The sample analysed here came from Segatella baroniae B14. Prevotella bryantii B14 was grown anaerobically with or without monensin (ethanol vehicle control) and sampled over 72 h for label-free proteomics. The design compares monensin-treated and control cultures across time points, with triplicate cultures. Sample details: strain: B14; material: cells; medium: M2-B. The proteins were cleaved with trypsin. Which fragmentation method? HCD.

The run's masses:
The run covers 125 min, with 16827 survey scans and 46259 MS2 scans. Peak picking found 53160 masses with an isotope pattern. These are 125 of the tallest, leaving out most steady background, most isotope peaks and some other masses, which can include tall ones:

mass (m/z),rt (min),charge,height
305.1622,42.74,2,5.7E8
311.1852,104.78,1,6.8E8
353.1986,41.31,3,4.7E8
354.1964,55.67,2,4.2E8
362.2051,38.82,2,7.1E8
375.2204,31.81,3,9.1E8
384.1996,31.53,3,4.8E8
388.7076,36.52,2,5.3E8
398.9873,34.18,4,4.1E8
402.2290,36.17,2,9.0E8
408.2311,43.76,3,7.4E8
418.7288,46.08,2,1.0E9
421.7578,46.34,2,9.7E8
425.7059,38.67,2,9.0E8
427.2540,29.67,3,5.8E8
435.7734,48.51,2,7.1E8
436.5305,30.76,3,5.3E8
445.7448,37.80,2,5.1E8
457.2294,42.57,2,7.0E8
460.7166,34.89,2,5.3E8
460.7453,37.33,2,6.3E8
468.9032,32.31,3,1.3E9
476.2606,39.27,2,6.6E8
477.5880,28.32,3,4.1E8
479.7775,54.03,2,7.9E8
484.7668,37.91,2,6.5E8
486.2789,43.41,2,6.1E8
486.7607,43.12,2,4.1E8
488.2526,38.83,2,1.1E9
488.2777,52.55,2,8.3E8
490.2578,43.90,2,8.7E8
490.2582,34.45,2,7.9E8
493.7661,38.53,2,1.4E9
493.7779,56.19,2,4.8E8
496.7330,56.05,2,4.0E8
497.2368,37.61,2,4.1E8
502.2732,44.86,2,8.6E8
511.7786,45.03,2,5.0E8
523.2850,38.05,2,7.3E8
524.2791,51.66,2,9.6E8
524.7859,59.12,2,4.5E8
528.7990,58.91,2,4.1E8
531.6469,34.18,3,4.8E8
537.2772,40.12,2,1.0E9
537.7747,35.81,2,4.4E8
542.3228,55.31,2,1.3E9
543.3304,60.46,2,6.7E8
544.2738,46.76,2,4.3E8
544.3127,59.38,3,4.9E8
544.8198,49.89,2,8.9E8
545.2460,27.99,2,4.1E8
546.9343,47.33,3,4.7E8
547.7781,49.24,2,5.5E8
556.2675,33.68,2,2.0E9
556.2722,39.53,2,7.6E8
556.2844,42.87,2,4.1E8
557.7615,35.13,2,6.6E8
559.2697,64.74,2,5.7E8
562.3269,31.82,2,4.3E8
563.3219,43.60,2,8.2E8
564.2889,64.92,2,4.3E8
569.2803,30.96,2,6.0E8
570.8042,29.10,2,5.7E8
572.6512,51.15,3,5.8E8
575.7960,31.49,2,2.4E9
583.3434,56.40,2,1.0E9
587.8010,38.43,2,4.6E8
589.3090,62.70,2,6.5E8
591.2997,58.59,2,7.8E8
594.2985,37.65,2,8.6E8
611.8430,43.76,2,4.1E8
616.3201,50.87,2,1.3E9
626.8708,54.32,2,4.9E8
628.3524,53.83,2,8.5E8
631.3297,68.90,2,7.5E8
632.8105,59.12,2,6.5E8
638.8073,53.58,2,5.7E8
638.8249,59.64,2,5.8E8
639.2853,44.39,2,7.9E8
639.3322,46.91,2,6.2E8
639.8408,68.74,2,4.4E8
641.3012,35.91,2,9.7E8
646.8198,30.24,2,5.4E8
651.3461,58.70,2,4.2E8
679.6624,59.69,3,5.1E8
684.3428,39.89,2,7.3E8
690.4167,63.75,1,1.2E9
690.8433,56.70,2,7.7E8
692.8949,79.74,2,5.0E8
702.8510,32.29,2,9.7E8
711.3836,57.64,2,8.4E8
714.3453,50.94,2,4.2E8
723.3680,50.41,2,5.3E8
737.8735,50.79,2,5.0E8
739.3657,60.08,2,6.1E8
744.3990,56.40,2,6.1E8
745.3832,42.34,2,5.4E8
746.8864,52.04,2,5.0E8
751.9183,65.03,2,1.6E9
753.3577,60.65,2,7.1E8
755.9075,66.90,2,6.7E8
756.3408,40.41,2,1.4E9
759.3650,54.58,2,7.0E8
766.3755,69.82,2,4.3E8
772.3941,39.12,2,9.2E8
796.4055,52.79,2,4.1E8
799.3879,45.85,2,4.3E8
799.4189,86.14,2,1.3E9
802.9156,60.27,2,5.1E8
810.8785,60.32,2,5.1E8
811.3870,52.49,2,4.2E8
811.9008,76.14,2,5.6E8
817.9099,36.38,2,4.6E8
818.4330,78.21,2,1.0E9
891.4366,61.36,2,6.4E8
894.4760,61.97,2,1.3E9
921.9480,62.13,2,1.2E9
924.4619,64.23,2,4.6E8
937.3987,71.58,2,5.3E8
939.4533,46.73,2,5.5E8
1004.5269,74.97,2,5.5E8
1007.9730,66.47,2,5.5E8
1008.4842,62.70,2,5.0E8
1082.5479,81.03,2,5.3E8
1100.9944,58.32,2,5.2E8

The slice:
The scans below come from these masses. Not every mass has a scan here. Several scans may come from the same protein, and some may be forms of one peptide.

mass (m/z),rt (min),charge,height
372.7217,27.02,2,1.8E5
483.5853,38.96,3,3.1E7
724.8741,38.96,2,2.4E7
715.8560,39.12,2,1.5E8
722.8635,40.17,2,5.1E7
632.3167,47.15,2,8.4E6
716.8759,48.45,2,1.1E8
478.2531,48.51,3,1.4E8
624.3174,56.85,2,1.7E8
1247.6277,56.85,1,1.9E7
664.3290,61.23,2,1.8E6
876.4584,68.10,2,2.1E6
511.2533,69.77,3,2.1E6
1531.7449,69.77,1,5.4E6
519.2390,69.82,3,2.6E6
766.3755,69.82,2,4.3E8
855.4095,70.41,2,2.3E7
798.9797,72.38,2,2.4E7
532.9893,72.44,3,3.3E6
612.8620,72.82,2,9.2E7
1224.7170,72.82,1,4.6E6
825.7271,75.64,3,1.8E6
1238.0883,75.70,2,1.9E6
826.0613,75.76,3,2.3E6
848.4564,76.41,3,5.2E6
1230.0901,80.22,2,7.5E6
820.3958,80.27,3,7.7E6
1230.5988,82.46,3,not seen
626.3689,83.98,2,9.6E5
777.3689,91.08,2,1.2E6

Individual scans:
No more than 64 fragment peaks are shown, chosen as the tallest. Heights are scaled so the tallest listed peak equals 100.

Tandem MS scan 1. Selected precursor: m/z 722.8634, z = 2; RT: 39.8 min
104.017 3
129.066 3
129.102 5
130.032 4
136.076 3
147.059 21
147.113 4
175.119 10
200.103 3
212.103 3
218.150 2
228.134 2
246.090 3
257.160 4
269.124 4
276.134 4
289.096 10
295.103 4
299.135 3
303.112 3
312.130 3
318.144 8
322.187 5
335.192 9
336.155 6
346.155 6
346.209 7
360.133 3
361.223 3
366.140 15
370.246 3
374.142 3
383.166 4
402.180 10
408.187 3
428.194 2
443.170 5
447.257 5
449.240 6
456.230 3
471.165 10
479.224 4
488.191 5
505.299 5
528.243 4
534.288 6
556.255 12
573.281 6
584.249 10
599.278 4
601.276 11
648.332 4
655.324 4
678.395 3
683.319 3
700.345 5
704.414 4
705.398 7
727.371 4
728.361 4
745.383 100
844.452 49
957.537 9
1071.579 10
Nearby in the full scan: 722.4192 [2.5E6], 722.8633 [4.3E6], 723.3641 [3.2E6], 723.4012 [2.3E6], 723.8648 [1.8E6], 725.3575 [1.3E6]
Best candidate: AGAC(pam)NIVPNSTGAAK
Probability: 0.75
Alternatives: none found
Interpreted peaks: 129.07 b2, 129.10 y1-18, 147.11 y1, 200.10 b3, 212.10 int PN, 218.15 y2, 228.13 int NI, 246.09 int AC(pam), 289.10 int C(pam)N, 299.14 int PNS, 303.11 int GAC(pam), 346.21 y4, 360.13 int AC(pam)N, 402.18 int C(pam)NI, 447.26 y5, 471.17 b5-17, 488.19 b5, 528.24 int PNSTGA, 534.29 y6, 573.28 a6, 584.25 b6-17, 601.28 b6, 648.33 y7, 683.32 b7-17, 700.35 b7, 727.37 y8-18, 728.36 y8-17, 745.38 y8, 844.45 y9, 957.54 y10, 1071.58 y11

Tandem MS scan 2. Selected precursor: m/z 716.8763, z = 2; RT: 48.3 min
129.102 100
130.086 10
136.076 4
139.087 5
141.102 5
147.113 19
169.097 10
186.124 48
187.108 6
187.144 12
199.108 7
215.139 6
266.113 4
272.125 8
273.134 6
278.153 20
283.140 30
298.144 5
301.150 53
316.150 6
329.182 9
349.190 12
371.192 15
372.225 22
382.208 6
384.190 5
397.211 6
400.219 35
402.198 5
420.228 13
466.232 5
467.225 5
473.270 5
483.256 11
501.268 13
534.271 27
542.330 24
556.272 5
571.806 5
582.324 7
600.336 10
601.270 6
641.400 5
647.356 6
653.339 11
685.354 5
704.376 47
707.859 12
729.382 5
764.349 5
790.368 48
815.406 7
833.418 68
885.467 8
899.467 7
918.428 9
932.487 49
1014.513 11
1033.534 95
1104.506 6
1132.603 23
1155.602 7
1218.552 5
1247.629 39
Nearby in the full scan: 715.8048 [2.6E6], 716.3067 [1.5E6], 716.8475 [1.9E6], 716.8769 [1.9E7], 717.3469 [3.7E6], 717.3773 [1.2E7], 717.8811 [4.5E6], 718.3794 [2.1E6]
Best candidate: GKDVTVEGINAAMK
Probability: 0.99
Alternatives: none found
Interpreted peaks: 129.10 y1-18, 130.09 y1-17, 147.11 y1, 169.10 b2-17, 186.12 b2, 278.15 y2, 283.14 b3-18, 301.15 b3, 316.15 int DVT, 349.19 y3, 372.23 a4, 382.21 b4-18, 400.22 b4, 420.23 y4, 473.27 a5, 483.26 b5-18, 501.27 b5, 534.27 y5, 582.32 b6-18, 600.34 b6, 647.36 y6, 704.38 y7, 729.38 b7, 815.41 y8-18, 833.42 y8, 932.49 y9, 1033.53 y10, 1132.60 y11, 1155.60 b12, 1247.63 y12

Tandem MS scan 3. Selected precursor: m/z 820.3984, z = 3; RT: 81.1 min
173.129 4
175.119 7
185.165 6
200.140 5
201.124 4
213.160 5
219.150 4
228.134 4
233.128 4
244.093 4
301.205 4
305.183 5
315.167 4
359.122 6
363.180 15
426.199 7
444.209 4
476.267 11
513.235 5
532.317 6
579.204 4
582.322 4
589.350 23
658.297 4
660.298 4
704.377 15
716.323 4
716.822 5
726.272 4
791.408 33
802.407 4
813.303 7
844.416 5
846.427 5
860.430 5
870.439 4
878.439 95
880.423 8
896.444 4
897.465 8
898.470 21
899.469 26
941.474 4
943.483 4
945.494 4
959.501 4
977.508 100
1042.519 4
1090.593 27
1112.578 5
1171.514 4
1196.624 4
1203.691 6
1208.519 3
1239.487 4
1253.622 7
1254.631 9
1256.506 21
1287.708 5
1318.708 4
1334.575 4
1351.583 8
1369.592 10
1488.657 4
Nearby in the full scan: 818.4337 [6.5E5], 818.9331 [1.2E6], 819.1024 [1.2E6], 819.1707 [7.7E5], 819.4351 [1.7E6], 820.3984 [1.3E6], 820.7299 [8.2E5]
Best candidate: AAATESFGYNEDLIVSSDIIGMR
Probability: 0.99
Alternatives: none found
Interpreted peaks: 175.12 y1, 185.17 int IV-28, 213.16 int IV, 244.09 int NE, 315.17 b4, 359.12 int NED, 363.18 y3, 426.20 b5-18, 444.21 b5, 476.27 y4, 513.24 b6-18, 589.35 y5, 660.30 b7-18, 704.38 y6, 791.41 y7, 860.43 y8-18, 878.44 y8, 959.50 y9-18, 977.51 y9, 1090.59 y10, 1239.49 b12-17, 1256.51 b12, 1318.71 y12, 1351.58 b13-18, 1369.59 b13

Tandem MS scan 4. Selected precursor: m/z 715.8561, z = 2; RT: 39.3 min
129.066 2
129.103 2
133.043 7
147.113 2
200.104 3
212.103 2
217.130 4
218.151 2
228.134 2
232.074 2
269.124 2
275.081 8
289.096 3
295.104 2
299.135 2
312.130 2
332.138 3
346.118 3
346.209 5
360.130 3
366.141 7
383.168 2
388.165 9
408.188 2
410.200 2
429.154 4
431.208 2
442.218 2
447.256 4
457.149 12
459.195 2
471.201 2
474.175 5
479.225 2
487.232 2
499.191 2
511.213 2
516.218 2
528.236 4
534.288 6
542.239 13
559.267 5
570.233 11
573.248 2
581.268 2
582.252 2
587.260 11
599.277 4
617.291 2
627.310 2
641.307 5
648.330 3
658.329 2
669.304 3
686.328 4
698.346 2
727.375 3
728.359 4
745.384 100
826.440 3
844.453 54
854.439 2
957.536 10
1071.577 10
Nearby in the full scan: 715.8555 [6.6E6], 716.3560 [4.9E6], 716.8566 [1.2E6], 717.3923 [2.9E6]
Best candidate: AGAC(cam)NIVPNSTGAAK
Probability: 0.99
Alternatives: none found
Interpreted peaks: 129.07 b2, 129.10 y1-18, 133.04 C(cam) immonium, 147.11 y1, 200.10 b3, 212.10 int PN, 218.15 y2, 228.13 int NI, 232.07 int AC(cam), 275.08 int C(cam)N, 289.10 int GAC(cam), 299.14 int PNS, 332.14 a4, 346.12 int AC(cam)N, 346.21 y4, 360.13 b4, 388.17 int C(cam)NI, 447.26 y5, 457.15 b5-17, 474.18 b5, 487.23 int C(cam)NIV, 534.29 y6, 559.27 a6, 570.23 b6-17, 587.26 b6, 648.33 y7, 669.30 b7-17, 686.33 b7, 727.38 y8-18, 728.36 y8-17, 745.38 y8, 826.44 y9-18, 844.45 y9, 957.54 y10, 1071.58 y11

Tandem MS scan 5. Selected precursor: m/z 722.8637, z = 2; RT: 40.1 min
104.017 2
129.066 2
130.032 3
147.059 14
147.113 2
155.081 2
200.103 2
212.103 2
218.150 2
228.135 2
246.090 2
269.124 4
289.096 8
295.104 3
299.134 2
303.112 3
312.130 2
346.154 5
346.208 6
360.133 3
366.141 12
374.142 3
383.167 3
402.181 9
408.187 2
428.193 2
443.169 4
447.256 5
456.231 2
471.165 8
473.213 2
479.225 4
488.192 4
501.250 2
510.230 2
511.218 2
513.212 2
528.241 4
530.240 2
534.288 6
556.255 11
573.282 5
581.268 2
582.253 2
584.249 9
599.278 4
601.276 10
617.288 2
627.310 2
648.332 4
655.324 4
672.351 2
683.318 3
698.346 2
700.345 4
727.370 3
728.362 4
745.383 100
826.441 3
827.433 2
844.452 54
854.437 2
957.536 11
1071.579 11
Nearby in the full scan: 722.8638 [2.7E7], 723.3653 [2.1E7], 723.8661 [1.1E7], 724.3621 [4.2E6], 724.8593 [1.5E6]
Compared with scan 4, the neutral mass is about 14.02 Da heavier. The peaks in common include scan 4's y4, y5, y6, y7, y8, y9, y10 and y11. Shifted by that mass: scan 4's b5 to 488.19, b6 to 601.28, b7 to 700.35.
Best candidate: AGAC(pam)NIVPNSTGAAK
Probability: 0.75
Alternatives: none found
Interpreted peaks: 129.07 b2, 147.11 y1, 200.10 b3, 212.10 int PN, 218.15 y2, 228.14 int NI, 246.09 int AC(pam), 289.10 int C(pam)N, 299.13 int PNS, 303.11 int GAC(pam), 346.21 y4, 360.13 int AC(pam)N, 402.18 int C(pam)NI, 447.26 y5, 471.17 b5-17, 488.19 b5, 501.25 int C(pam)NIV, 528.24 int PNSTGA, 534.29 y6, 573.28 a6, 584.25 b6-17, 601.28 b6, 648.33 y7, 672.35 a7, 683.32 b7-17, 700.35 b7, 727.37 y8-18, 728.36 y8-17, 745.38 y8, 826.44 y9-18, 827.43 y9-17, 844.45 y9, 957.54 y10, 1071.58 y11

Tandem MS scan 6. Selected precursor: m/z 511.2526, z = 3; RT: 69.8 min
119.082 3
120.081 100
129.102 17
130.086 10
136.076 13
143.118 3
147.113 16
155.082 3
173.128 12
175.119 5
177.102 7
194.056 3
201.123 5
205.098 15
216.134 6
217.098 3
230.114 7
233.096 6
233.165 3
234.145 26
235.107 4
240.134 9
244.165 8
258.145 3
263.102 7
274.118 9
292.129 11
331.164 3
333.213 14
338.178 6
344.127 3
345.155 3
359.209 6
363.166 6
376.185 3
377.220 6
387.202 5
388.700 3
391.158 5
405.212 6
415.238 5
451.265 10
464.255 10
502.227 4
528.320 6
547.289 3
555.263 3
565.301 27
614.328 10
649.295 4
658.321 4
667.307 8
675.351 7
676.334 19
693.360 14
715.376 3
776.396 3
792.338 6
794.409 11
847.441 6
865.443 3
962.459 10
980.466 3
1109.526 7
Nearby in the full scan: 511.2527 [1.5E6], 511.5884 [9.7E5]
Best candidate: FGSLFDATQTMVSK
Probability: 0.99
Alternatives: none found
Interpreted peaks: 120.08 F immonium, 129.10 y1-18, 130.09 y1-17, 147.11 y1, 173.13 int SL-28, 177.10 a2, 201.12 int SL, 205.10 b2, 216.13 y2-18, 230.11 int TQ, 233.10 int TM, 234.15 y2, 235.11 int FD-28, 240.13 int GSL-18, 258.15 int GSL, 263.10 int FD, 274.12 b3-18, 292.13 b3, 331.16 int TQT, 333.21 y3, 338.18 y6-18^2, 376.19 int LFD, 377.22 a4, 387.20 b4-18, 388.70 y7-18^2, 405.21 b4, 464.26 y4, 547.29 y5-18, 555.26 y10-18^2, 565.30 y5, 649.30 b6-18, 667.31 b6, 675.35 y6-18, 676.33 y6-17, 693.36 y6, 776.40 y7-18, 794.41 y7, 847.44 y8-18, 865.44 y8, 962.46 y9-18, 980.47 y9, 1109.53 y10-18

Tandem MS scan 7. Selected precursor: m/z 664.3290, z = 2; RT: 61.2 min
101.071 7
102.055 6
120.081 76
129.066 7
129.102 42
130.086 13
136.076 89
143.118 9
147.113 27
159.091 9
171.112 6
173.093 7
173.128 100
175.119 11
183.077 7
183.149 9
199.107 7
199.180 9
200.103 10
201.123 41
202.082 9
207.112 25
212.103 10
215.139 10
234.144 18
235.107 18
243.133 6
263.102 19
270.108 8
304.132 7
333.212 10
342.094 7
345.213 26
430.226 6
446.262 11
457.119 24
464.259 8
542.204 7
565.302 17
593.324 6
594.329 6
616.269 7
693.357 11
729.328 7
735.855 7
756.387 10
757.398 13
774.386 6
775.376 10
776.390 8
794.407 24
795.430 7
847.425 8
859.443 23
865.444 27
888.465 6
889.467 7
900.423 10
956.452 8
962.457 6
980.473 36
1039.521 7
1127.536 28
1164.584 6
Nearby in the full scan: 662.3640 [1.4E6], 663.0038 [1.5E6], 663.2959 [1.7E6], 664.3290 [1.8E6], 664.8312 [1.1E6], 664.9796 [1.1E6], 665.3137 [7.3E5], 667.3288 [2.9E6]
Against scan 6, this peptide measures about 204.09 Da lighter. Shared peaks include that scan's y1, y2, y3, y5, y6, y7, y8 and y9. Moved by the same mass: scan 6's b4 to 201.12 (b2 here).
Best candidate: SLFDATQTMVSK
Probability: 0.99
Alternatives: none found
Interpreted peaks: 101.07 Q immonium, 120.08 F immonium, 129.10 y1-18, 130.09 y1-17, 147.11 y1, 173.09 int AT, 173.13 a2, 201.12 b2, 234.14 y2, 235.11 int FD-28, 263.10 int FD, 333.21 y3, 565.30 y5, 693.36 y6, 776.39 y7-18, 794.41 y7, 847.43 y8-18, 865.44 y8, 962.46 y9-18, 980.47 y9, 1127.54 y10

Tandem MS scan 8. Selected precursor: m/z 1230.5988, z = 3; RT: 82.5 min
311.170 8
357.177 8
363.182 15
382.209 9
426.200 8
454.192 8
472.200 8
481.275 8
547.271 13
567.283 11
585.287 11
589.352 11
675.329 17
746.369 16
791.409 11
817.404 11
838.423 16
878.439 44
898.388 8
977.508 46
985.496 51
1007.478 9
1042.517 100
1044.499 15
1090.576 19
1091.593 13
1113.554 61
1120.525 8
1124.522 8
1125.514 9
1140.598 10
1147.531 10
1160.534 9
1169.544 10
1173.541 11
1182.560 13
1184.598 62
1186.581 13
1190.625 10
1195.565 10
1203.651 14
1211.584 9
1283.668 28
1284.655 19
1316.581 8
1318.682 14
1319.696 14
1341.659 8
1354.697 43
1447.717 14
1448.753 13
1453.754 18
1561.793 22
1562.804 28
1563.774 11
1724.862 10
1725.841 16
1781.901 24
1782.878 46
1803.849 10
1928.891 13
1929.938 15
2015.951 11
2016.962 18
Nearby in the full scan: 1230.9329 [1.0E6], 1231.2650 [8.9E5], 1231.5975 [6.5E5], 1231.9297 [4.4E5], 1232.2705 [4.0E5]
Best candidate: DVTVEGINAAMKAAATESFGYNEDLIVSSDIIGMR picked at isotope +2
Probability: 0.45
Alternatives: DVTVEGIN(deam)AAMKAAATESFGYNEDLIVSSDIIGMR picked at isotope +1 [0.25]; DVTVEGINAAMKAAATESFGYN(deam)EDLIVSSDIIGMR picked at isotope +1 [0.20]
Interpreted peaks for the leading candidate: 363.18 y3, 589.35 y5, 791.41 y7, 878.44 y8, 977.51 y9, 1090.58 y10, 1318.68 y12, 1319.70 y12+i, 1561.79 y14, 1562.80 y14+i, 1563.77 y30-18^2, 1724.86 y15, 1781.90 y16, 2015.95 y18, 2016.96 y18+i

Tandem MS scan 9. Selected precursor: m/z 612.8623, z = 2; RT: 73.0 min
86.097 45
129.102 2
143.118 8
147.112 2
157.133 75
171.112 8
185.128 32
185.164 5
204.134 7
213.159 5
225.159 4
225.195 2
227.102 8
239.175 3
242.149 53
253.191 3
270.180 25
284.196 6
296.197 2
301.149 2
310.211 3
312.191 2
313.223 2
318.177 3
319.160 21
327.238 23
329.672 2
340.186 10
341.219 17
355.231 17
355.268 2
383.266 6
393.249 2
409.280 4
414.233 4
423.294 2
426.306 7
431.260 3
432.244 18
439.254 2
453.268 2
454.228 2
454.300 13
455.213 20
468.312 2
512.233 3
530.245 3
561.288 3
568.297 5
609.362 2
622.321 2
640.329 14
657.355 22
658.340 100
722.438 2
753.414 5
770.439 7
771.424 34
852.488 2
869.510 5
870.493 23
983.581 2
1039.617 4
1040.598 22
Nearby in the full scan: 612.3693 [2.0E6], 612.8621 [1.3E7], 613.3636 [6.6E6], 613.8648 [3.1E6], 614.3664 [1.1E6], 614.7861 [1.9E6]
Best candidate: AIGLVIPELN(deam)GK
Probability: 0.95
Alternatives: none found
Interpreted peaks: 86.10 L/I immonium, 129.10 y1-18, 143.12 int IG-28, 147.11 y1, 157.13 a2, 171.11 int IG, 185.13 b2, 185.16 int LV-28, 204.13 y2, 213.16 int LV, 227.10 int PE, 242.15 b3, 270.18 int GLV, 284.20 int IGL, 301.15 y3-18, 310.21 int VIP, 319.16 y3, 327.24 a4, 329.67 y6^2, 340.19 int IPE, 355.23 b4, 383.27 int IGLV, 414.23 y4-18, 423.29 int LVIP, 426.31 a5, 432.24 y4, 439.25 int VIPE, 453.27 int IPEL, 454.30 b5, 455.21 int PELN(deam), 512.23 int PELN(deam)G, 561.29 y5, 640.33 y6-18, 658.34 y6, 753.41 y7-18, 771.42 y7, 852.49 y8-18, 870.49 y8, 983.58 y9, 1040.60 y10

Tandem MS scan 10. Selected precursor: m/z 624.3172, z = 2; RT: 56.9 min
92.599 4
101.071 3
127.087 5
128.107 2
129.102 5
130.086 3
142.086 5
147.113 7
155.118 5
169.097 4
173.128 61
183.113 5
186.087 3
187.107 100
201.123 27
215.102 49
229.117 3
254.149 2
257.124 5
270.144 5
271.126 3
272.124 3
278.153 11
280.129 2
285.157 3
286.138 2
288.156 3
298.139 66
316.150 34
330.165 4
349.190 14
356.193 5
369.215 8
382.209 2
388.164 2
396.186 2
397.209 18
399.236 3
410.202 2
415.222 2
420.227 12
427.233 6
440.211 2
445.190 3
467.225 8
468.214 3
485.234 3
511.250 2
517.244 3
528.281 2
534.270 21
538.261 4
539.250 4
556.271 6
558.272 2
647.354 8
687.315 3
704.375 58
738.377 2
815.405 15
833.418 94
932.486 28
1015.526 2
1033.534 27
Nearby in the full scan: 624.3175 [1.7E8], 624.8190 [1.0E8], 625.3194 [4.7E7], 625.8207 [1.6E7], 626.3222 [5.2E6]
Relative to scan 2, the neutral mass is about 185.12 Da lighter. The peaks in common include scan 2's y3, y4, y5, y6, y7, y8, y9 and y10. Shifted by that mass: scan 2's b4 to 215.10 (b2 here), b5 to 316.15 (b3 here), b6 to 415.22 (b4 here).
Best candidate: DVTVEGINAAMK
Probability: 0.99
Alternatives: none found
Interpreted peaks: 129.10 y1-18, 130.09 y1-17, 147.11 y1, 173.13 int VT-28, 183.11 int VT-18, 186.09 int NA, 187.11 a2, 201.12 int VT, 215.10 b2, 229.12 int VE, 257.12 int NAA, 278.15 y2, 285.16 int GIN, 286.14 int VEG, 288.16 a3, 298.14 b3-18, 316.15 b3, 330.17 int TVE, 349.19 y3, 356.19 int GINA, 388.16 int NAAM, 397.21 b4-18, 415.22 b4, 420.23 y4, 517.24 y5-17, 534.27 y5, 647.35 y6, 704.38 y7, 815.41 y8-18, 833.42 y8, 932.49 y9, 1015.53 y10-18, 1033.53 y10

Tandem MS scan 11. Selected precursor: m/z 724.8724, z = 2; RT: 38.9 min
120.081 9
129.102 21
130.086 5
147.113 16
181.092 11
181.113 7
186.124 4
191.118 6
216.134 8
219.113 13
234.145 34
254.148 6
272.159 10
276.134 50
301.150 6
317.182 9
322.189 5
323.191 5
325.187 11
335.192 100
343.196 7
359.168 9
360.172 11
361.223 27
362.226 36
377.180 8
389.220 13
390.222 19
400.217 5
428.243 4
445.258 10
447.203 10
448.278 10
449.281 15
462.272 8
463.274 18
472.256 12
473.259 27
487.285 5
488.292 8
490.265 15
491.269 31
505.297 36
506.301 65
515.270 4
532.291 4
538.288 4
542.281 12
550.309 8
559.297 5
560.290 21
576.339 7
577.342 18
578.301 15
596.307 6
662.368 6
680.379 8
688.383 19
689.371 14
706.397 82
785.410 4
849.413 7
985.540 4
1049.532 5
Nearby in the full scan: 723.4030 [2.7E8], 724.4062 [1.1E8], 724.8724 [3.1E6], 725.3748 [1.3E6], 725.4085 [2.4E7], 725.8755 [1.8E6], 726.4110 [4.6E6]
Against scan 2, the neutral mass is about 15.99 Da heavier. Recurring here: scan 2's b2, b3, b4 and y1. Moved by the same mass: that scan's y8 to 849.41, y10 to 1049.53.
Best candidate: GKDVTVEGINAAM(ox)K
Probability: 0.90
Alternatives: none found
Interpreted peaks: 129.10 y1-18, 130.09 y1-17, 147.11 y1, 186.12 b2, 301.15 b3, 400.22 b4, 578.30 b12^2, 785.41 y8-64, 849.41 y8, 1049.53 y10

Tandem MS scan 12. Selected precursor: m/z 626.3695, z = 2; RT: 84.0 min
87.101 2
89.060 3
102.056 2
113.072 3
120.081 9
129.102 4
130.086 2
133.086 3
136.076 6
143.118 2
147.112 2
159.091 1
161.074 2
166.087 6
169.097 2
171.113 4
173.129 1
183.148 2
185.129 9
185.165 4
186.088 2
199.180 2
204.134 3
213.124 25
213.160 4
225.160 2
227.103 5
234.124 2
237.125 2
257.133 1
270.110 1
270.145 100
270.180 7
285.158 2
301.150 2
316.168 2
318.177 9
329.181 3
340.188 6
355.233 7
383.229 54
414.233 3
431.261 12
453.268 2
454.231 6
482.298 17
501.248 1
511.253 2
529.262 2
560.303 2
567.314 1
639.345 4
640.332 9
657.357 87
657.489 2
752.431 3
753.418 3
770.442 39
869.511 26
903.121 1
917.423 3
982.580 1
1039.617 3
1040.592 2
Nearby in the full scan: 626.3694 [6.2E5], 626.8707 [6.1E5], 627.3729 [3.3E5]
Best candidate: (fo)-AIGLVIPELNGK
Probability: 0.90
Alternatives: none found
Interpreted peaks: 102.06 E immonium, 129.10 y1-18, 130.09 y1-17, 143.12 int IG-28, 147.11 y1, 171.11 int IG, 185.13 a2, 185.17 int LV-28, 204.13 y2, 213.12 b2, 213.16 int LV, 227.10 int PE, 270.15 b3, 270.18 int GLV, 285.16 int LNG, 301.15 y3-17, 318.18 y3, 329.18 y6^2, 340.19 int IPE, 355.23 a4, 383.23 b4, 414.23 y4-17, 431.26 y4, 453.27 int IPEL, 454.23 int PELN, 482.30 b5, 511.25 int PELNG, 560.30 y5, 639.35 y6-18, 640.33 y6-17, 657.36 y6, 752.43 y7-18, 753.42 y7-17, 770.44 y7, 869.51 y8, 1039.62 y10

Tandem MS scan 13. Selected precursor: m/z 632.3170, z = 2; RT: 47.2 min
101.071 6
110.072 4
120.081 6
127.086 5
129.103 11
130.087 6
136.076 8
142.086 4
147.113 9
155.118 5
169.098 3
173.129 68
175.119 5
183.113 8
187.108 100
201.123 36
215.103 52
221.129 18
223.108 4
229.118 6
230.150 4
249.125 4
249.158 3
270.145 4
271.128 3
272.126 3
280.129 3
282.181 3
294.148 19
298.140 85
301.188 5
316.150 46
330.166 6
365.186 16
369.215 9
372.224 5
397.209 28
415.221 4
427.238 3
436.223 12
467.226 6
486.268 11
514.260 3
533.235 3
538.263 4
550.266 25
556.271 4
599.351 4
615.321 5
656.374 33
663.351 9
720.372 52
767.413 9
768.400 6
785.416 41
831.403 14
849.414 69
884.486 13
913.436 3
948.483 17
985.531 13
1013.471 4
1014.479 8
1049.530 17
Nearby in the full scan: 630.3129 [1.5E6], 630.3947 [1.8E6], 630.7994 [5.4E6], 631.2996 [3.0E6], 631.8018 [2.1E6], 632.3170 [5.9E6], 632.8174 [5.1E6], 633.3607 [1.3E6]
Against scan 10, this peptide measures about 16.00 Da heavier. Shared peaks include that scan's b2, b3, b4 and y1. Moved by the same mass: scan 10's y2 to 294.15, y3 to 365.19, y4 to 436.22, y5 to 550.27, y6 to 663.35.
Best candidate: DVTVEGINAAM(ox)K
Probability: 0.99
Alternatives: none found
Interpreted peaks: 129.10 y1-18, 130.09 y1-17, 147.11 y1, 173.13 int VT-28, 183.11 int VT-18, 187.11 a2, 201.12 int VT, 215.10 b2, 229.12 int VE, 230.15 y2-64, 294.15 y2, 298.14 b3-18, 301.19 y3-64, 316.15 b3, 330.17 int TVE, 365.19 y3, 372.22 y4-64, 397.21 b4-18, 415.22 b4, 436.22 y4, 486.27 y5-64, 533.24 y5-17, 550.27 y5, 599.35 y6-64, 656.37 y7-64, 663.35 y6, 720.37 y7, 785.42 y8-64, 831.40 y8-18, 849.41 y8, 884.49 y9-64, 948.48 y9, 985.53 y10-64, 1049.53 y10

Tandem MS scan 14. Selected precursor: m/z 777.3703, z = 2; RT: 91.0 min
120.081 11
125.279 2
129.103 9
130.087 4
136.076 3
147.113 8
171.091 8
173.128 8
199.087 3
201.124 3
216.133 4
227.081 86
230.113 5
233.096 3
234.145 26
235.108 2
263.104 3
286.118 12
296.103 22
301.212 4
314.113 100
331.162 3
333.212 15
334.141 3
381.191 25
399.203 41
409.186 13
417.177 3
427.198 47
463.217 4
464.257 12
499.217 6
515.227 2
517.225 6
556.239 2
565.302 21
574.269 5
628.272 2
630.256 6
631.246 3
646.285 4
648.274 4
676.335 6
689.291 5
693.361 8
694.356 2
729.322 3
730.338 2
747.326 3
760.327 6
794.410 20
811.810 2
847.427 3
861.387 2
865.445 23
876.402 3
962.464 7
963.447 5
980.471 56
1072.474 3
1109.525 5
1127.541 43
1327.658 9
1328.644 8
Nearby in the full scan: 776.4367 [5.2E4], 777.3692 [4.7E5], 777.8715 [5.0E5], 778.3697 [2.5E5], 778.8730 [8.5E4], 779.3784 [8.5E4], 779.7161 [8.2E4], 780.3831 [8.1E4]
Best candidate: none found

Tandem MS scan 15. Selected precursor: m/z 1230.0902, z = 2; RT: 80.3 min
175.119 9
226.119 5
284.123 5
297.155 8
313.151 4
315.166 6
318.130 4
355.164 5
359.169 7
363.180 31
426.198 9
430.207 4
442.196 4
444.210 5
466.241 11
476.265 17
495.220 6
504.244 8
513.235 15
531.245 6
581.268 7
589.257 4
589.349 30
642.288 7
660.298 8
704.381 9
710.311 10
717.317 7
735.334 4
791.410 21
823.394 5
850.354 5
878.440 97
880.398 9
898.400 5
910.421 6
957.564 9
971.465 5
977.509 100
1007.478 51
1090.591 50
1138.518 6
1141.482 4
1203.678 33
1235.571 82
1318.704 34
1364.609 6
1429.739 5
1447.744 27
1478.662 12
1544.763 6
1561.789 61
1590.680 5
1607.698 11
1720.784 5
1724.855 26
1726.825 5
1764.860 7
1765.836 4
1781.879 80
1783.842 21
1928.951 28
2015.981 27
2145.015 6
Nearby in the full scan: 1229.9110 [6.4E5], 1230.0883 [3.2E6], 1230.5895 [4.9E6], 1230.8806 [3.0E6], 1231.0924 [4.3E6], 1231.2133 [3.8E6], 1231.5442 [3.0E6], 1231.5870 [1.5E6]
The same neutral mass as scan 3, in a different charge state. Recurring here: that scan's y4, y5, y6, y7, y8, y9, y10 and y12.
Best candidate: AAATESFGYNEDLIVSSDIIGMR
Probability: 0.99
Alternatives: none found
Interpreted peaks: 175.12 y1, 297.16 b4-18, 315.17 b4, 318.13 int TES, 363.18 y3, 426.20 b5-18, 444.21 b5, 476.27 y4, 513.24 b6-18, 531.25 b6, 589.35 y5, 660.30 b7-18, 704.38 y6, 717.32 b8-18, 735.33 b8, 791.41 y7, 878.44 y8, 898.40 b9, 977.51 y9, 1090.59 y10, 1141.48 b11, 1203.68 y11, 1318.70 y12, 1429.74 y13-18, 1447.74 y13, 1544.76 y14-17, 1561.79 y14, 1724.86 y15, 1764.86 y16-17, 1781.88 y16, 1928.95 y17, 2015.98 y18, 2145.02 y19

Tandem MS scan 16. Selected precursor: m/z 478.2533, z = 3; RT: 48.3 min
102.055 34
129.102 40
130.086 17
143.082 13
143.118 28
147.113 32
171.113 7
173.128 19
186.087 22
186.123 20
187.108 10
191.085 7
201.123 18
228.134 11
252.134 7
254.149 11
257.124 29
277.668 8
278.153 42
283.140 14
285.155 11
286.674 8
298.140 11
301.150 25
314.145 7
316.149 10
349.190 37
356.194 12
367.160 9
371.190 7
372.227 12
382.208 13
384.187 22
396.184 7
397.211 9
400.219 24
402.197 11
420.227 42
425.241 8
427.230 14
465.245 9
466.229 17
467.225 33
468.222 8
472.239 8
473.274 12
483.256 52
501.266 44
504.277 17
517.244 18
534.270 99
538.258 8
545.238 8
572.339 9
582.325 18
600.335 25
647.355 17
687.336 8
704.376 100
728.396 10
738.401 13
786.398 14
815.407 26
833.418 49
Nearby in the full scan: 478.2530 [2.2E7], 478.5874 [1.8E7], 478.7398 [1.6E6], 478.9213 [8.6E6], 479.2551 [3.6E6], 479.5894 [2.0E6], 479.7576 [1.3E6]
Same neutral mass as scan 2, at another charge and at about the same time. Shared peaks include that scan's y1, y2, y3, y4, y5, y6, y7 and y8.
Best candidate: GKDVTVEGINAAMK
Probability: 0.99
Alternatives: none found
Interpreted peaks: 102.06 E immonium, 129.10 y1-18, 130.09 y1-17, 143.08 int AA, 143.12 int GI-28, 147.11 y1, 171.11 int GI, 173.13 int VT-28, 186.09 int NA, 186.12 b2, 201.12 int VT, 228.13 int IN, 257.12 int NAA, 278.15 y2, 283.14 b3-18, 285.16 int GIN, 298.14 int DVT-18, 301.15 b3, 316.15 int DVT, 349.19 y3, 356.19 int GINA, 372.23 a4, 382.21 b4-18, 400.22 b4, 420.23 y4, 473.27 a5, 483.26 b5-18, 501.27 b5, 517.24 y5-17, 534.27 y5, 572.34 a6, 582.33 b6-18, 600.34 b6, 647.36 y6, 704.38 y7, 786.40 b8, 815.41 y8-18, 833.42 y8

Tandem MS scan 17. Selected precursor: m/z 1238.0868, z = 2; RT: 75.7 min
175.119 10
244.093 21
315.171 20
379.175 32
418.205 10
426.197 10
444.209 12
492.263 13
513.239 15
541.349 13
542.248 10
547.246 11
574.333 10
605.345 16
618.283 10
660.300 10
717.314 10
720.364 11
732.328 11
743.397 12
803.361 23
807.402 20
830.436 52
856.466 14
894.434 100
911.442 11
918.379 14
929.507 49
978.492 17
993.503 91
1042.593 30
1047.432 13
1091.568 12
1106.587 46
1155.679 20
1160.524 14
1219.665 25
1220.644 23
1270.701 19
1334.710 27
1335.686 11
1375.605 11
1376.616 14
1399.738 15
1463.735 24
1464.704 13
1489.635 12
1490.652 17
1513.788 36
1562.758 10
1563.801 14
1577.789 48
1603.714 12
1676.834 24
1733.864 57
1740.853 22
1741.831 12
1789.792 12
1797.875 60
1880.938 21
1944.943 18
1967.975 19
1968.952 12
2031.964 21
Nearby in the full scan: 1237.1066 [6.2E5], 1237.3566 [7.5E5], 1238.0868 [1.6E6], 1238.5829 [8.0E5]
Compared with scan 3, this peptide measures about 15.99 Da heavier. Recurring here: that scan's b4, b5 and y1. Moved by the same mass: that scan's y3 to 379.18, y4 to 492.26, y5 to 605.35, y6 to 720.36, y7 to 807.40.
Best candidate: AAATESFGYNEDLIVSSDIIGM(ox)R
Probability: 0.99
Alternatives: none found
Interpreted peaks: 175.12 y1, 244.09 int NE, 315.17 b4, 379.18 y3, 426.20 b5-18, 444.21 b5, 492.26 y4, 513.24 b6-18, 541.35 y5-64, 605.35 y5, 660.30 b7-18, 717.31 b8-18, 720.36 y6, 807.40 y7, 830.44 y8-64, 894.43 y8, 929.51 y9-64, 993.50 y9, 1042.59 y10-64, 1106.59 y10, 1155.68 y11-64, 1219.67 y11, 1270.70 y12-64, 1334.71 y12, 1399.74 y13-64, 1463.74 y13, 1513.79 y14-64, 1577.79 y14, 1733.86 y16-64, 1740.85 y15, 1797.88 y16, 1880.94 y17-64, 1944.94 y17, 1967.98 y18-64, 2031.96 y18

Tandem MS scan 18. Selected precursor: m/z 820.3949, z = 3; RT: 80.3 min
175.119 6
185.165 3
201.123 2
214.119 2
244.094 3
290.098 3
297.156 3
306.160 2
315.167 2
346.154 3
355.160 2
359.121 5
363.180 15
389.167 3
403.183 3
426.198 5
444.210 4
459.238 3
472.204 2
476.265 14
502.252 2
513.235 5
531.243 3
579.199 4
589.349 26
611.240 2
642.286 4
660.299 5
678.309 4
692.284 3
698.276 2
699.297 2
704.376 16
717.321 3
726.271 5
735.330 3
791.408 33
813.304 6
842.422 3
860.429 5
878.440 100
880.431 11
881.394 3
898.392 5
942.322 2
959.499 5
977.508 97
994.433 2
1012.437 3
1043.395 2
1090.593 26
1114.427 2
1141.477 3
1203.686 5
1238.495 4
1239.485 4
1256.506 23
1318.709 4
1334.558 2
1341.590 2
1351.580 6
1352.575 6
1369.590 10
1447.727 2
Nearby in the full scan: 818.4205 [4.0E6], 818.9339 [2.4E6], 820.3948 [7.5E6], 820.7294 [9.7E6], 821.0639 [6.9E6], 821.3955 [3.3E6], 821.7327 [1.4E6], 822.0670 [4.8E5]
Same neutral mass as scan 15, at another charge and at about the same time. The peaks in common include that scan's y5, y6, y7, y8, y9, y10, y11 and y12.
Best candidate: AAATESFGYNEDLIVSSDIIGMR
Probability: 0.99
Alternatives: none found
Interpreted peaks: 175.12 y1, 214.12 b3, 244.09 int NE, 290.10 int SSD, 297.16 b4-18, 306.16 y2, 315.17 b4, 346.15 y3-17, 359.12 int NED, 363.18 y3, 389.17 int ATES, 403.18 int SSDI, 426.20 b5-18, 444.21 b5, 459.24 y4-17, 472.20 int NEDL, 476.27 y4, 513.24 b6-18, 531.24 b6, 589.35 y5, 660.30 b7-18, 678.31 b7, 704.38 y6, 717.32 b8-18, 735.33 b8, 791.41 y7, 860.43 y8-18, 878.44 y8, 898.39 b9, 959.50 y9-18, 977.51 y9, 994.43 b10-18, 1012.44 b10, 1090.59 y10, 1141.48 b11, 1203.69 y11, 1238.50 b12-18, 1239.49 b12-17, 1256.51 b12, 1318.71 y12, 1341.59 a13, 1351.58 b13-18, 1352.58 b13-17, 1369.59 b13

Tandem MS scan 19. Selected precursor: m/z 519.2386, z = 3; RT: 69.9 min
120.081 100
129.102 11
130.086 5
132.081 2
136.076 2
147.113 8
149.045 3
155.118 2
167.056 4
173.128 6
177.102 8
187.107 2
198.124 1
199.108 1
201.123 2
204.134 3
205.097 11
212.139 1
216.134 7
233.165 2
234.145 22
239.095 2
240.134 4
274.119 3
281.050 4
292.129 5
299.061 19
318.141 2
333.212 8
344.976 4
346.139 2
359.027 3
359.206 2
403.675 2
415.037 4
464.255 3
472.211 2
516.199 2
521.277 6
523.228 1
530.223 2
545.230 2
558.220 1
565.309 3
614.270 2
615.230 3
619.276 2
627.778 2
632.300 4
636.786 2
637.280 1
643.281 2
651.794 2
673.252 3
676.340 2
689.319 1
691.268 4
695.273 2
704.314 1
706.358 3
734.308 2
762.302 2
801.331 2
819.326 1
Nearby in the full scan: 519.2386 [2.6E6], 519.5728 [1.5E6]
Against scan 6, this peptide measures about 23.96 Da heavier. Shared peaks include scan 6's b2, b3, y1, y2, y3 and y4. Moved by the same mass: that scan's b6 to 691.27.
Best candidate: FGSLFDATQTMVSK with an aluminium ion in place of three protons (+23.958 Da); the site is not settled
Probability: 0.90
Alternatives: none found
Interpreted peaks: 120.08 F immonium, 129.10 y1-18, 130.09 y1-17, 147.11 y1, 173.13 int SL-28, 177.10 a2, 187.11 int VS, 201.12 int SL, 205.10 b2, 216.13 y2-18, 234.15 y2, 274.12 b3-18, 292.13 b3, 333.21 y3, 464.26 y4, 673.25 b6-18, 676.34 y6-17, 691.27 b6, 734.31 a7, 762.30 b7

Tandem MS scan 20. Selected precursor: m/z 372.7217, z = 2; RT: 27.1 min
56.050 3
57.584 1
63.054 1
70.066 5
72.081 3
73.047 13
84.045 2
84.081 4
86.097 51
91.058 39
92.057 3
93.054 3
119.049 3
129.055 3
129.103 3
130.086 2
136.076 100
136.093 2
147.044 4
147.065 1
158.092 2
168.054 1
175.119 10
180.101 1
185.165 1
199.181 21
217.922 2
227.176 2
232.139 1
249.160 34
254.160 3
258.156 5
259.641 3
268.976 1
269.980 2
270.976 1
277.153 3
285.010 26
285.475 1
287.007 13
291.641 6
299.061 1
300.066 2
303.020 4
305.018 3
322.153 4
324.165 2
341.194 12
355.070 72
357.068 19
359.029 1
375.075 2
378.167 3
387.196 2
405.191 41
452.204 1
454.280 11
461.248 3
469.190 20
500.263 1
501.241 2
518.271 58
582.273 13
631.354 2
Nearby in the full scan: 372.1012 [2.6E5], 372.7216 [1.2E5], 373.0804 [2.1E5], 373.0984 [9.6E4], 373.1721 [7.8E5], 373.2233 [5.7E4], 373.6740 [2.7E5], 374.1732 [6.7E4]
Best candidate: LIGSAQR
Probability: 0.90
Alternatives: none found
Interpreted peaks: 84.05 Q-17 immonium, 86.10 L/I immonium, 158.09 y1-17, 175.12 y1, 199.18 a2, 227.18 b2, 259.64 y5^2, 461.25 y4, 500.26 y5-18, 501.24 y5-17, 518.27 y5, 631.35 y6

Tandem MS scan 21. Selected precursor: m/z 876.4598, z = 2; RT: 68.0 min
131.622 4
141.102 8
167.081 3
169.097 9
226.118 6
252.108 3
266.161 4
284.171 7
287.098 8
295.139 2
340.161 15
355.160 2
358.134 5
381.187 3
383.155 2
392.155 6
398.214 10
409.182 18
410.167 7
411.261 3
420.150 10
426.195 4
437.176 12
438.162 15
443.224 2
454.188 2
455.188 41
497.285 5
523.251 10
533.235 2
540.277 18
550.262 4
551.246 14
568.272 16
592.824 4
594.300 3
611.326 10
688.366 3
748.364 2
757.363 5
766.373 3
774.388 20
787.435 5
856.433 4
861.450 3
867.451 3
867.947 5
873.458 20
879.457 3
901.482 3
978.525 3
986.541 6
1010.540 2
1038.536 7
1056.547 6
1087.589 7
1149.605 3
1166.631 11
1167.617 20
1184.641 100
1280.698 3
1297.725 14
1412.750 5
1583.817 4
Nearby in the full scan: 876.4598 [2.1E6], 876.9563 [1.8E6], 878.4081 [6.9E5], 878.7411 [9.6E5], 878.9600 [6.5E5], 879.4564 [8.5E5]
Best candidate: PAGNDLPTIVYNVNHK
Probability: 0.99
Alternatives: none found
Interpreted peaks: 141.10 a2, 169.10 b2, 226.12 b3, 252.11 int NH, 266.16 y2-18, 284.17 y2, 287.10 int GND, 340.16 b4, 358.13 int AGND, 381.19 y3-17, 398.21 y3, 411.26 int PTIV, 437.18 b5-18, 438.16 b5-17, 455.19 b5, 497.29 y4, 540.28 a6, 550.26 b6-18, 551.25 b6-17, 568.27 b6, 592.82 y10^2, 594.30 y5-17, 611.33 y5, 688.37 int PTIVYN, 748.36 b8-18, 757.36 y6-17, 766.37 b8, 774.39 y6, 856.43 y7-17, 861.45 b9-18, 867.45 p-18^2, 867.95 p-17^2, 873.46 y7, 879.46 b9, 978.53 b10, 986.54 y8, 1087.59 y9, 1166.63 y10-18, 1167.62 y10-17, 1184.64 y10, 1280.70 y11-17, 1297.73 y11, 1412.75 y12, 1583.82 y14

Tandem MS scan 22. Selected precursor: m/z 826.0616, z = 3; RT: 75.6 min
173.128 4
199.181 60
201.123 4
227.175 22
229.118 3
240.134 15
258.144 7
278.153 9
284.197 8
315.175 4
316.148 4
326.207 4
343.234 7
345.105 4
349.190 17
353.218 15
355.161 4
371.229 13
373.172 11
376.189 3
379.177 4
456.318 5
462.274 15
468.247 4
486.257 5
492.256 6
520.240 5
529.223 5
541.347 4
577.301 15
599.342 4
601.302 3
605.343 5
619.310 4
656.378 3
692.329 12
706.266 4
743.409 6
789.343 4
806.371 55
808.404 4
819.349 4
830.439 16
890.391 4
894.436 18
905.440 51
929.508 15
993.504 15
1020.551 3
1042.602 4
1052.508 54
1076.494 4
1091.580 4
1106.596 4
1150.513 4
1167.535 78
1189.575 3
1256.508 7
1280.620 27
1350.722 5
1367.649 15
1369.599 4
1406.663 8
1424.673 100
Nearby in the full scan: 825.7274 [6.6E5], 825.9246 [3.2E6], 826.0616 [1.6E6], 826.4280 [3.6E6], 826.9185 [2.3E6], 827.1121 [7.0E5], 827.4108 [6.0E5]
Best candidate: AAATESFGYNEDLIVSSDIIGM(ox)R picked at isotope +1
Probability: 0.75
Alternatives: none found
Interpreted peaks: 315.18 y3-64, 379.18 y3, 492.26 y4, 541.35 y5-64, 605.34 y5, 656.38 y6-64, 743.41 y7-64, 830.44 y8-64, 894.44 y8, 929.51 y9-64, 993.50 y9, 1106.60 y10, 1256.51 b12, 1369.60 b13

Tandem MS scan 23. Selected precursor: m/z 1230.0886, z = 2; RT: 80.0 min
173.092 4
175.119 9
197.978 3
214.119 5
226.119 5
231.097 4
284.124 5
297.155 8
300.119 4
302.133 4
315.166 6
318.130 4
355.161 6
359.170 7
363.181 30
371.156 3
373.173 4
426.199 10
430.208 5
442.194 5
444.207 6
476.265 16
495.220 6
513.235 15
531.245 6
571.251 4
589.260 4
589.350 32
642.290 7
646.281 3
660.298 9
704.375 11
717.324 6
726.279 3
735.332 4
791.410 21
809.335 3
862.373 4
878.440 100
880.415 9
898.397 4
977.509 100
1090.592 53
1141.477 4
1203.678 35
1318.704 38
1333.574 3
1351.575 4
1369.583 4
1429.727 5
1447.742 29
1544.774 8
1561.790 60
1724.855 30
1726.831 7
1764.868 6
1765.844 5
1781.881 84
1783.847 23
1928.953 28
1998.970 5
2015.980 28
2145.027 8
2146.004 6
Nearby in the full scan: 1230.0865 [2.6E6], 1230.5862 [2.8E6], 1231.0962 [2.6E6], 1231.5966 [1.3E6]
The same neutral mass as scan 18, at another charge and at about the same time. Recurring here: that scan's y5, y6, y7, y8, y9, y10, y11 and y12.
Best candidate: AAATESFGYNEDLIVSSDIIGMR
Probability: 0.99
Alternatives: none found
Interpreted peaks: 173.09 int AT, 175.12 y1, 214.12 b3, 231.10 int TE, 284.12 int ATE-18, 297.16 b4-18, 300.12 int TES-18, 302.13 int ATE, 315.17 b4, 318.13 int TES, 363.18 y3, 373.17 int AATE, 426.20 b5-18, 444.21 b5, 476.27 y4, 513.24 b6-18, 531.25 b6, 589.35 y5, 660.30 b7-18, 704.38 y6, 717.32 b8-18, 735.33 b8, 791.41 y7, 878.44 y8, 898.40 b9, 977.51 y9, 1090.59 y10, 1141.48 b11, 1203.68 y11, 1318.70 y12, 1351.58 b13-18, 1369.58 b13, 1429.73 y13-18, 1447.74 y13, 1544.77 y14-17, 1561.79 y14, 1724.86 y15, 1781.88 y16, 1928.95 y17, 2015.98 y18, 2145.03 y19

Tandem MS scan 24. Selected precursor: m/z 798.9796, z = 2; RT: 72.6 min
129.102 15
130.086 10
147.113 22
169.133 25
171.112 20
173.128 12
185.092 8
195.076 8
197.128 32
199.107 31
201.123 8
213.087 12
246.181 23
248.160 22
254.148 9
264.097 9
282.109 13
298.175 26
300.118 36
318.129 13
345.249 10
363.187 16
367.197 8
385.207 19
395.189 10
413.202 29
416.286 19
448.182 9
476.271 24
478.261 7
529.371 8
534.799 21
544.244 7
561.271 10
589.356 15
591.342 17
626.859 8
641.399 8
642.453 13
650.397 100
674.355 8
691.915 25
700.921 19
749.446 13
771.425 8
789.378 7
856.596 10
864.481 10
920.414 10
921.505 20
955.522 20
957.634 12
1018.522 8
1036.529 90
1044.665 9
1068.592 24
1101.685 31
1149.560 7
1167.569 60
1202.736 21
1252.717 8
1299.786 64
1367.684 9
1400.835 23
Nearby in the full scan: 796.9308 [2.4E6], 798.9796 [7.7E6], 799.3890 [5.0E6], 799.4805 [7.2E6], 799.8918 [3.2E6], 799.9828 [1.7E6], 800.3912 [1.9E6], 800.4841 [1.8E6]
Best candidate: VPTPTGSTTILIAVVK
Probability: 0.99
Alternatives: none found
Interpreted peaks: 129.10 y1-18, 130.09 y1-17, 147.11 y1, 169.13 a2, 171.11 int AV, 197.13 b2, 199.11 int PT, 246.18 y2, 298.18 b3, 345.25 y3, 416.29 y4, 478.26 b5-18, 529.37 y5, 642.45 y6, 650.40 y13^2, 691.92 y14-18^2, 700.92 y14^2, 749.45 y15^2, 957.63 y9, 1044.67 y10, 1068.59 b11, 1101.69 y11, 1202.74 y12, 1252.72 b13, 1299.79 y13, 1400.84 y14
Probable co-eluting peptide: ETSLMDGFQILDTK (2+), giving 248.16 y2, 318.13 b3, 363.19 y3, 476.27 y4, 589.36 y5, 864.48 y7, 921.51 y8, 1036.53 y9, 1167.57 y10, 1367.68 y12

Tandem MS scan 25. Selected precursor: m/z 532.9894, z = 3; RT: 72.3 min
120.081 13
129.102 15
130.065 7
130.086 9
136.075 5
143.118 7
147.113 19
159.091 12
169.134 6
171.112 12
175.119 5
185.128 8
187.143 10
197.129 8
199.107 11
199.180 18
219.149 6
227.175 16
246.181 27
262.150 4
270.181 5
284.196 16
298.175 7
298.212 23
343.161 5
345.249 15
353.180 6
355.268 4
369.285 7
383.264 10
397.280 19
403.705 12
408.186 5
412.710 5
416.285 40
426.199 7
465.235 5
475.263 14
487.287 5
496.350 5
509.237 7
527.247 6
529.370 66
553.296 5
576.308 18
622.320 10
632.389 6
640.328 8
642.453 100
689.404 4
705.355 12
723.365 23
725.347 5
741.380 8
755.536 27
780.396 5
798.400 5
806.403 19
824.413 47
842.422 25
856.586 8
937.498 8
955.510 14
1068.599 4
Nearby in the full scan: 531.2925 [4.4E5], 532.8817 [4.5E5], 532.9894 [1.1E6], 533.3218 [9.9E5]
Same neutral mass as scan 24, in a different charge state and at about the same time. The peaks in common include scan 24's b3, b11, y1, y2, y3, y4, y5 and y6.
Best candidate: VPTPTGSTTILIAVVK
Probability: 0.95
Alternatives: none found
Interpreted peaks: 129.10 y1-18, 130.09 y1-17, 143.12 int AV-28, 147.11 y1, 169.13 a2, 171.11 int AV, 185.13 int IA, 197.13 b2, 199.11 int PT, 199.18 int IL-28, 227.18 int IL, 246.18 y2, 270.18 a3, 284.20 int IAV, 298.18 b3, 298.21 int LIA, 343.16 int PTGS, 345.25 y3, 383.26 int IAVV, 397.28 int LIAV, 416.29 y4, 529.37 y5, 553.30 b6, 622.32 b7-18, 640.33 b7, 642.45 y6, 723.37 b8-18, 741.38 b8, 755.54 y7, 824.41 b9-18, 842.42 b9, 856.59 y8, 937.50 b10-18, 955.51 b10, 1068.60 b11

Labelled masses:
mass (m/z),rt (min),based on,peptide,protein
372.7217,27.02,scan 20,LIGSAQR,gap
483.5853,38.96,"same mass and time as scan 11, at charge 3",GKDVTVEGINAAM(ox)K,gap
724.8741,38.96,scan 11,GKDVTVEGINAAM(ox)K,gap
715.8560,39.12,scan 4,AGAC(cam)NIVPNSTGAAK,gap
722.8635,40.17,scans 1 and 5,AGAC(pam)NIVPNSTGAAK (uncertain),"gap, if the peptide is right"
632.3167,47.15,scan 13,DVTVEGINAAM(ox)K,gap
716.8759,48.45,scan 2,GKDVTVEGINAAMK,gap
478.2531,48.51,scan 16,GKDVTVEGINAAMK,gap
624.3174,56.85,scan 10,DVTVEGINAAMK,gap
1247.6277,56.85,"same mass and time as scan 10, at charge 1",DVTVEGINAAMK,gap
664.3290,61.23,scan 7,SLFDATQTMVSK,gap
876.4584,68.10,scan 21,PAGNDLPTIVYNVNHK,gap
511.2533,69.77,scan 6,FGSLFDATQTMVSK,gap
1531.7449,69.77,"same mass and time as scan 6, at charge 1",FGSLFDATQTMVSK,gap
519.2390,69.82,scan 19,"FGSLFDATQTMVSK and an aluminium ion in place of three protons (+23.958 Da), position not fixed by the fragments",gap
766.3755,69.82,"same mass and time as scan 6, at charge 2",FGSLFDATQTMVSK,gap
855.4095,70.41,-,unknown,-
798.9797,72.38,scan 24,VPTPTGSTTILIAVVK,gap
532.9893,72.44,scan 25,VPTPTGSTTILIAVVK,gap
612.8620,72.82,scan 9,AIGLVIPELN(deam)GK,gap
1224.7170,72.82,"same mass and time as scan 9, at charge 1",AIGLVIPELN(deam)GK,gap
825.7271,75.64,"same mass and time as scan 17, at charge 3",AAATESFGYNEDLIVSSDIIGM(ox)R,gap
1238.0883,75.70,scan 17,AAATESFGYNEDLIVSSDIIGM(ox)R,gap
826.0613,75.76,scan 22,AAATESFGYNEDLIVSSDIIGM(ox)R picked at isotope +1 (uncertain),"gap, if the peptide is right"
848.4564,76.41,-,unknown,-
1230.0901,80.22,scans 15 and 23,AAATESFGYNEDLIVSSDIIGMR,gap
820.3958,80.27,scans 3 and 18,AAATESFGYNEDLIVSSDIIGMR,gap
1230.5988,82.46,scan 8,DVTVEGINAAMKAAATESFGYNEDLIVSSDIIGMR picked at isotope +2 (uncertain),gap
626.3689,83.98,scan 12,(fo)-AIGLVIPELNGK,gap
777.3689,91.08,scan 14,unknown,-

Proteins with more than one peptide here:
- Scans 2, 3, 4, 6, 7, 8, 9, 10, 11, 12, 13, 15, 16, 17, 18, 19, 20, 21, 23, 24 and 25: 11 peptides of Glyceraldehyde-3-phosphate dehydrogenase (gap, D8DZJ1, Segatella baroniae). These scans cover residues 128-143 and 207-307 of its 342 residues. Scans 1, 5 and 22 may belong here too.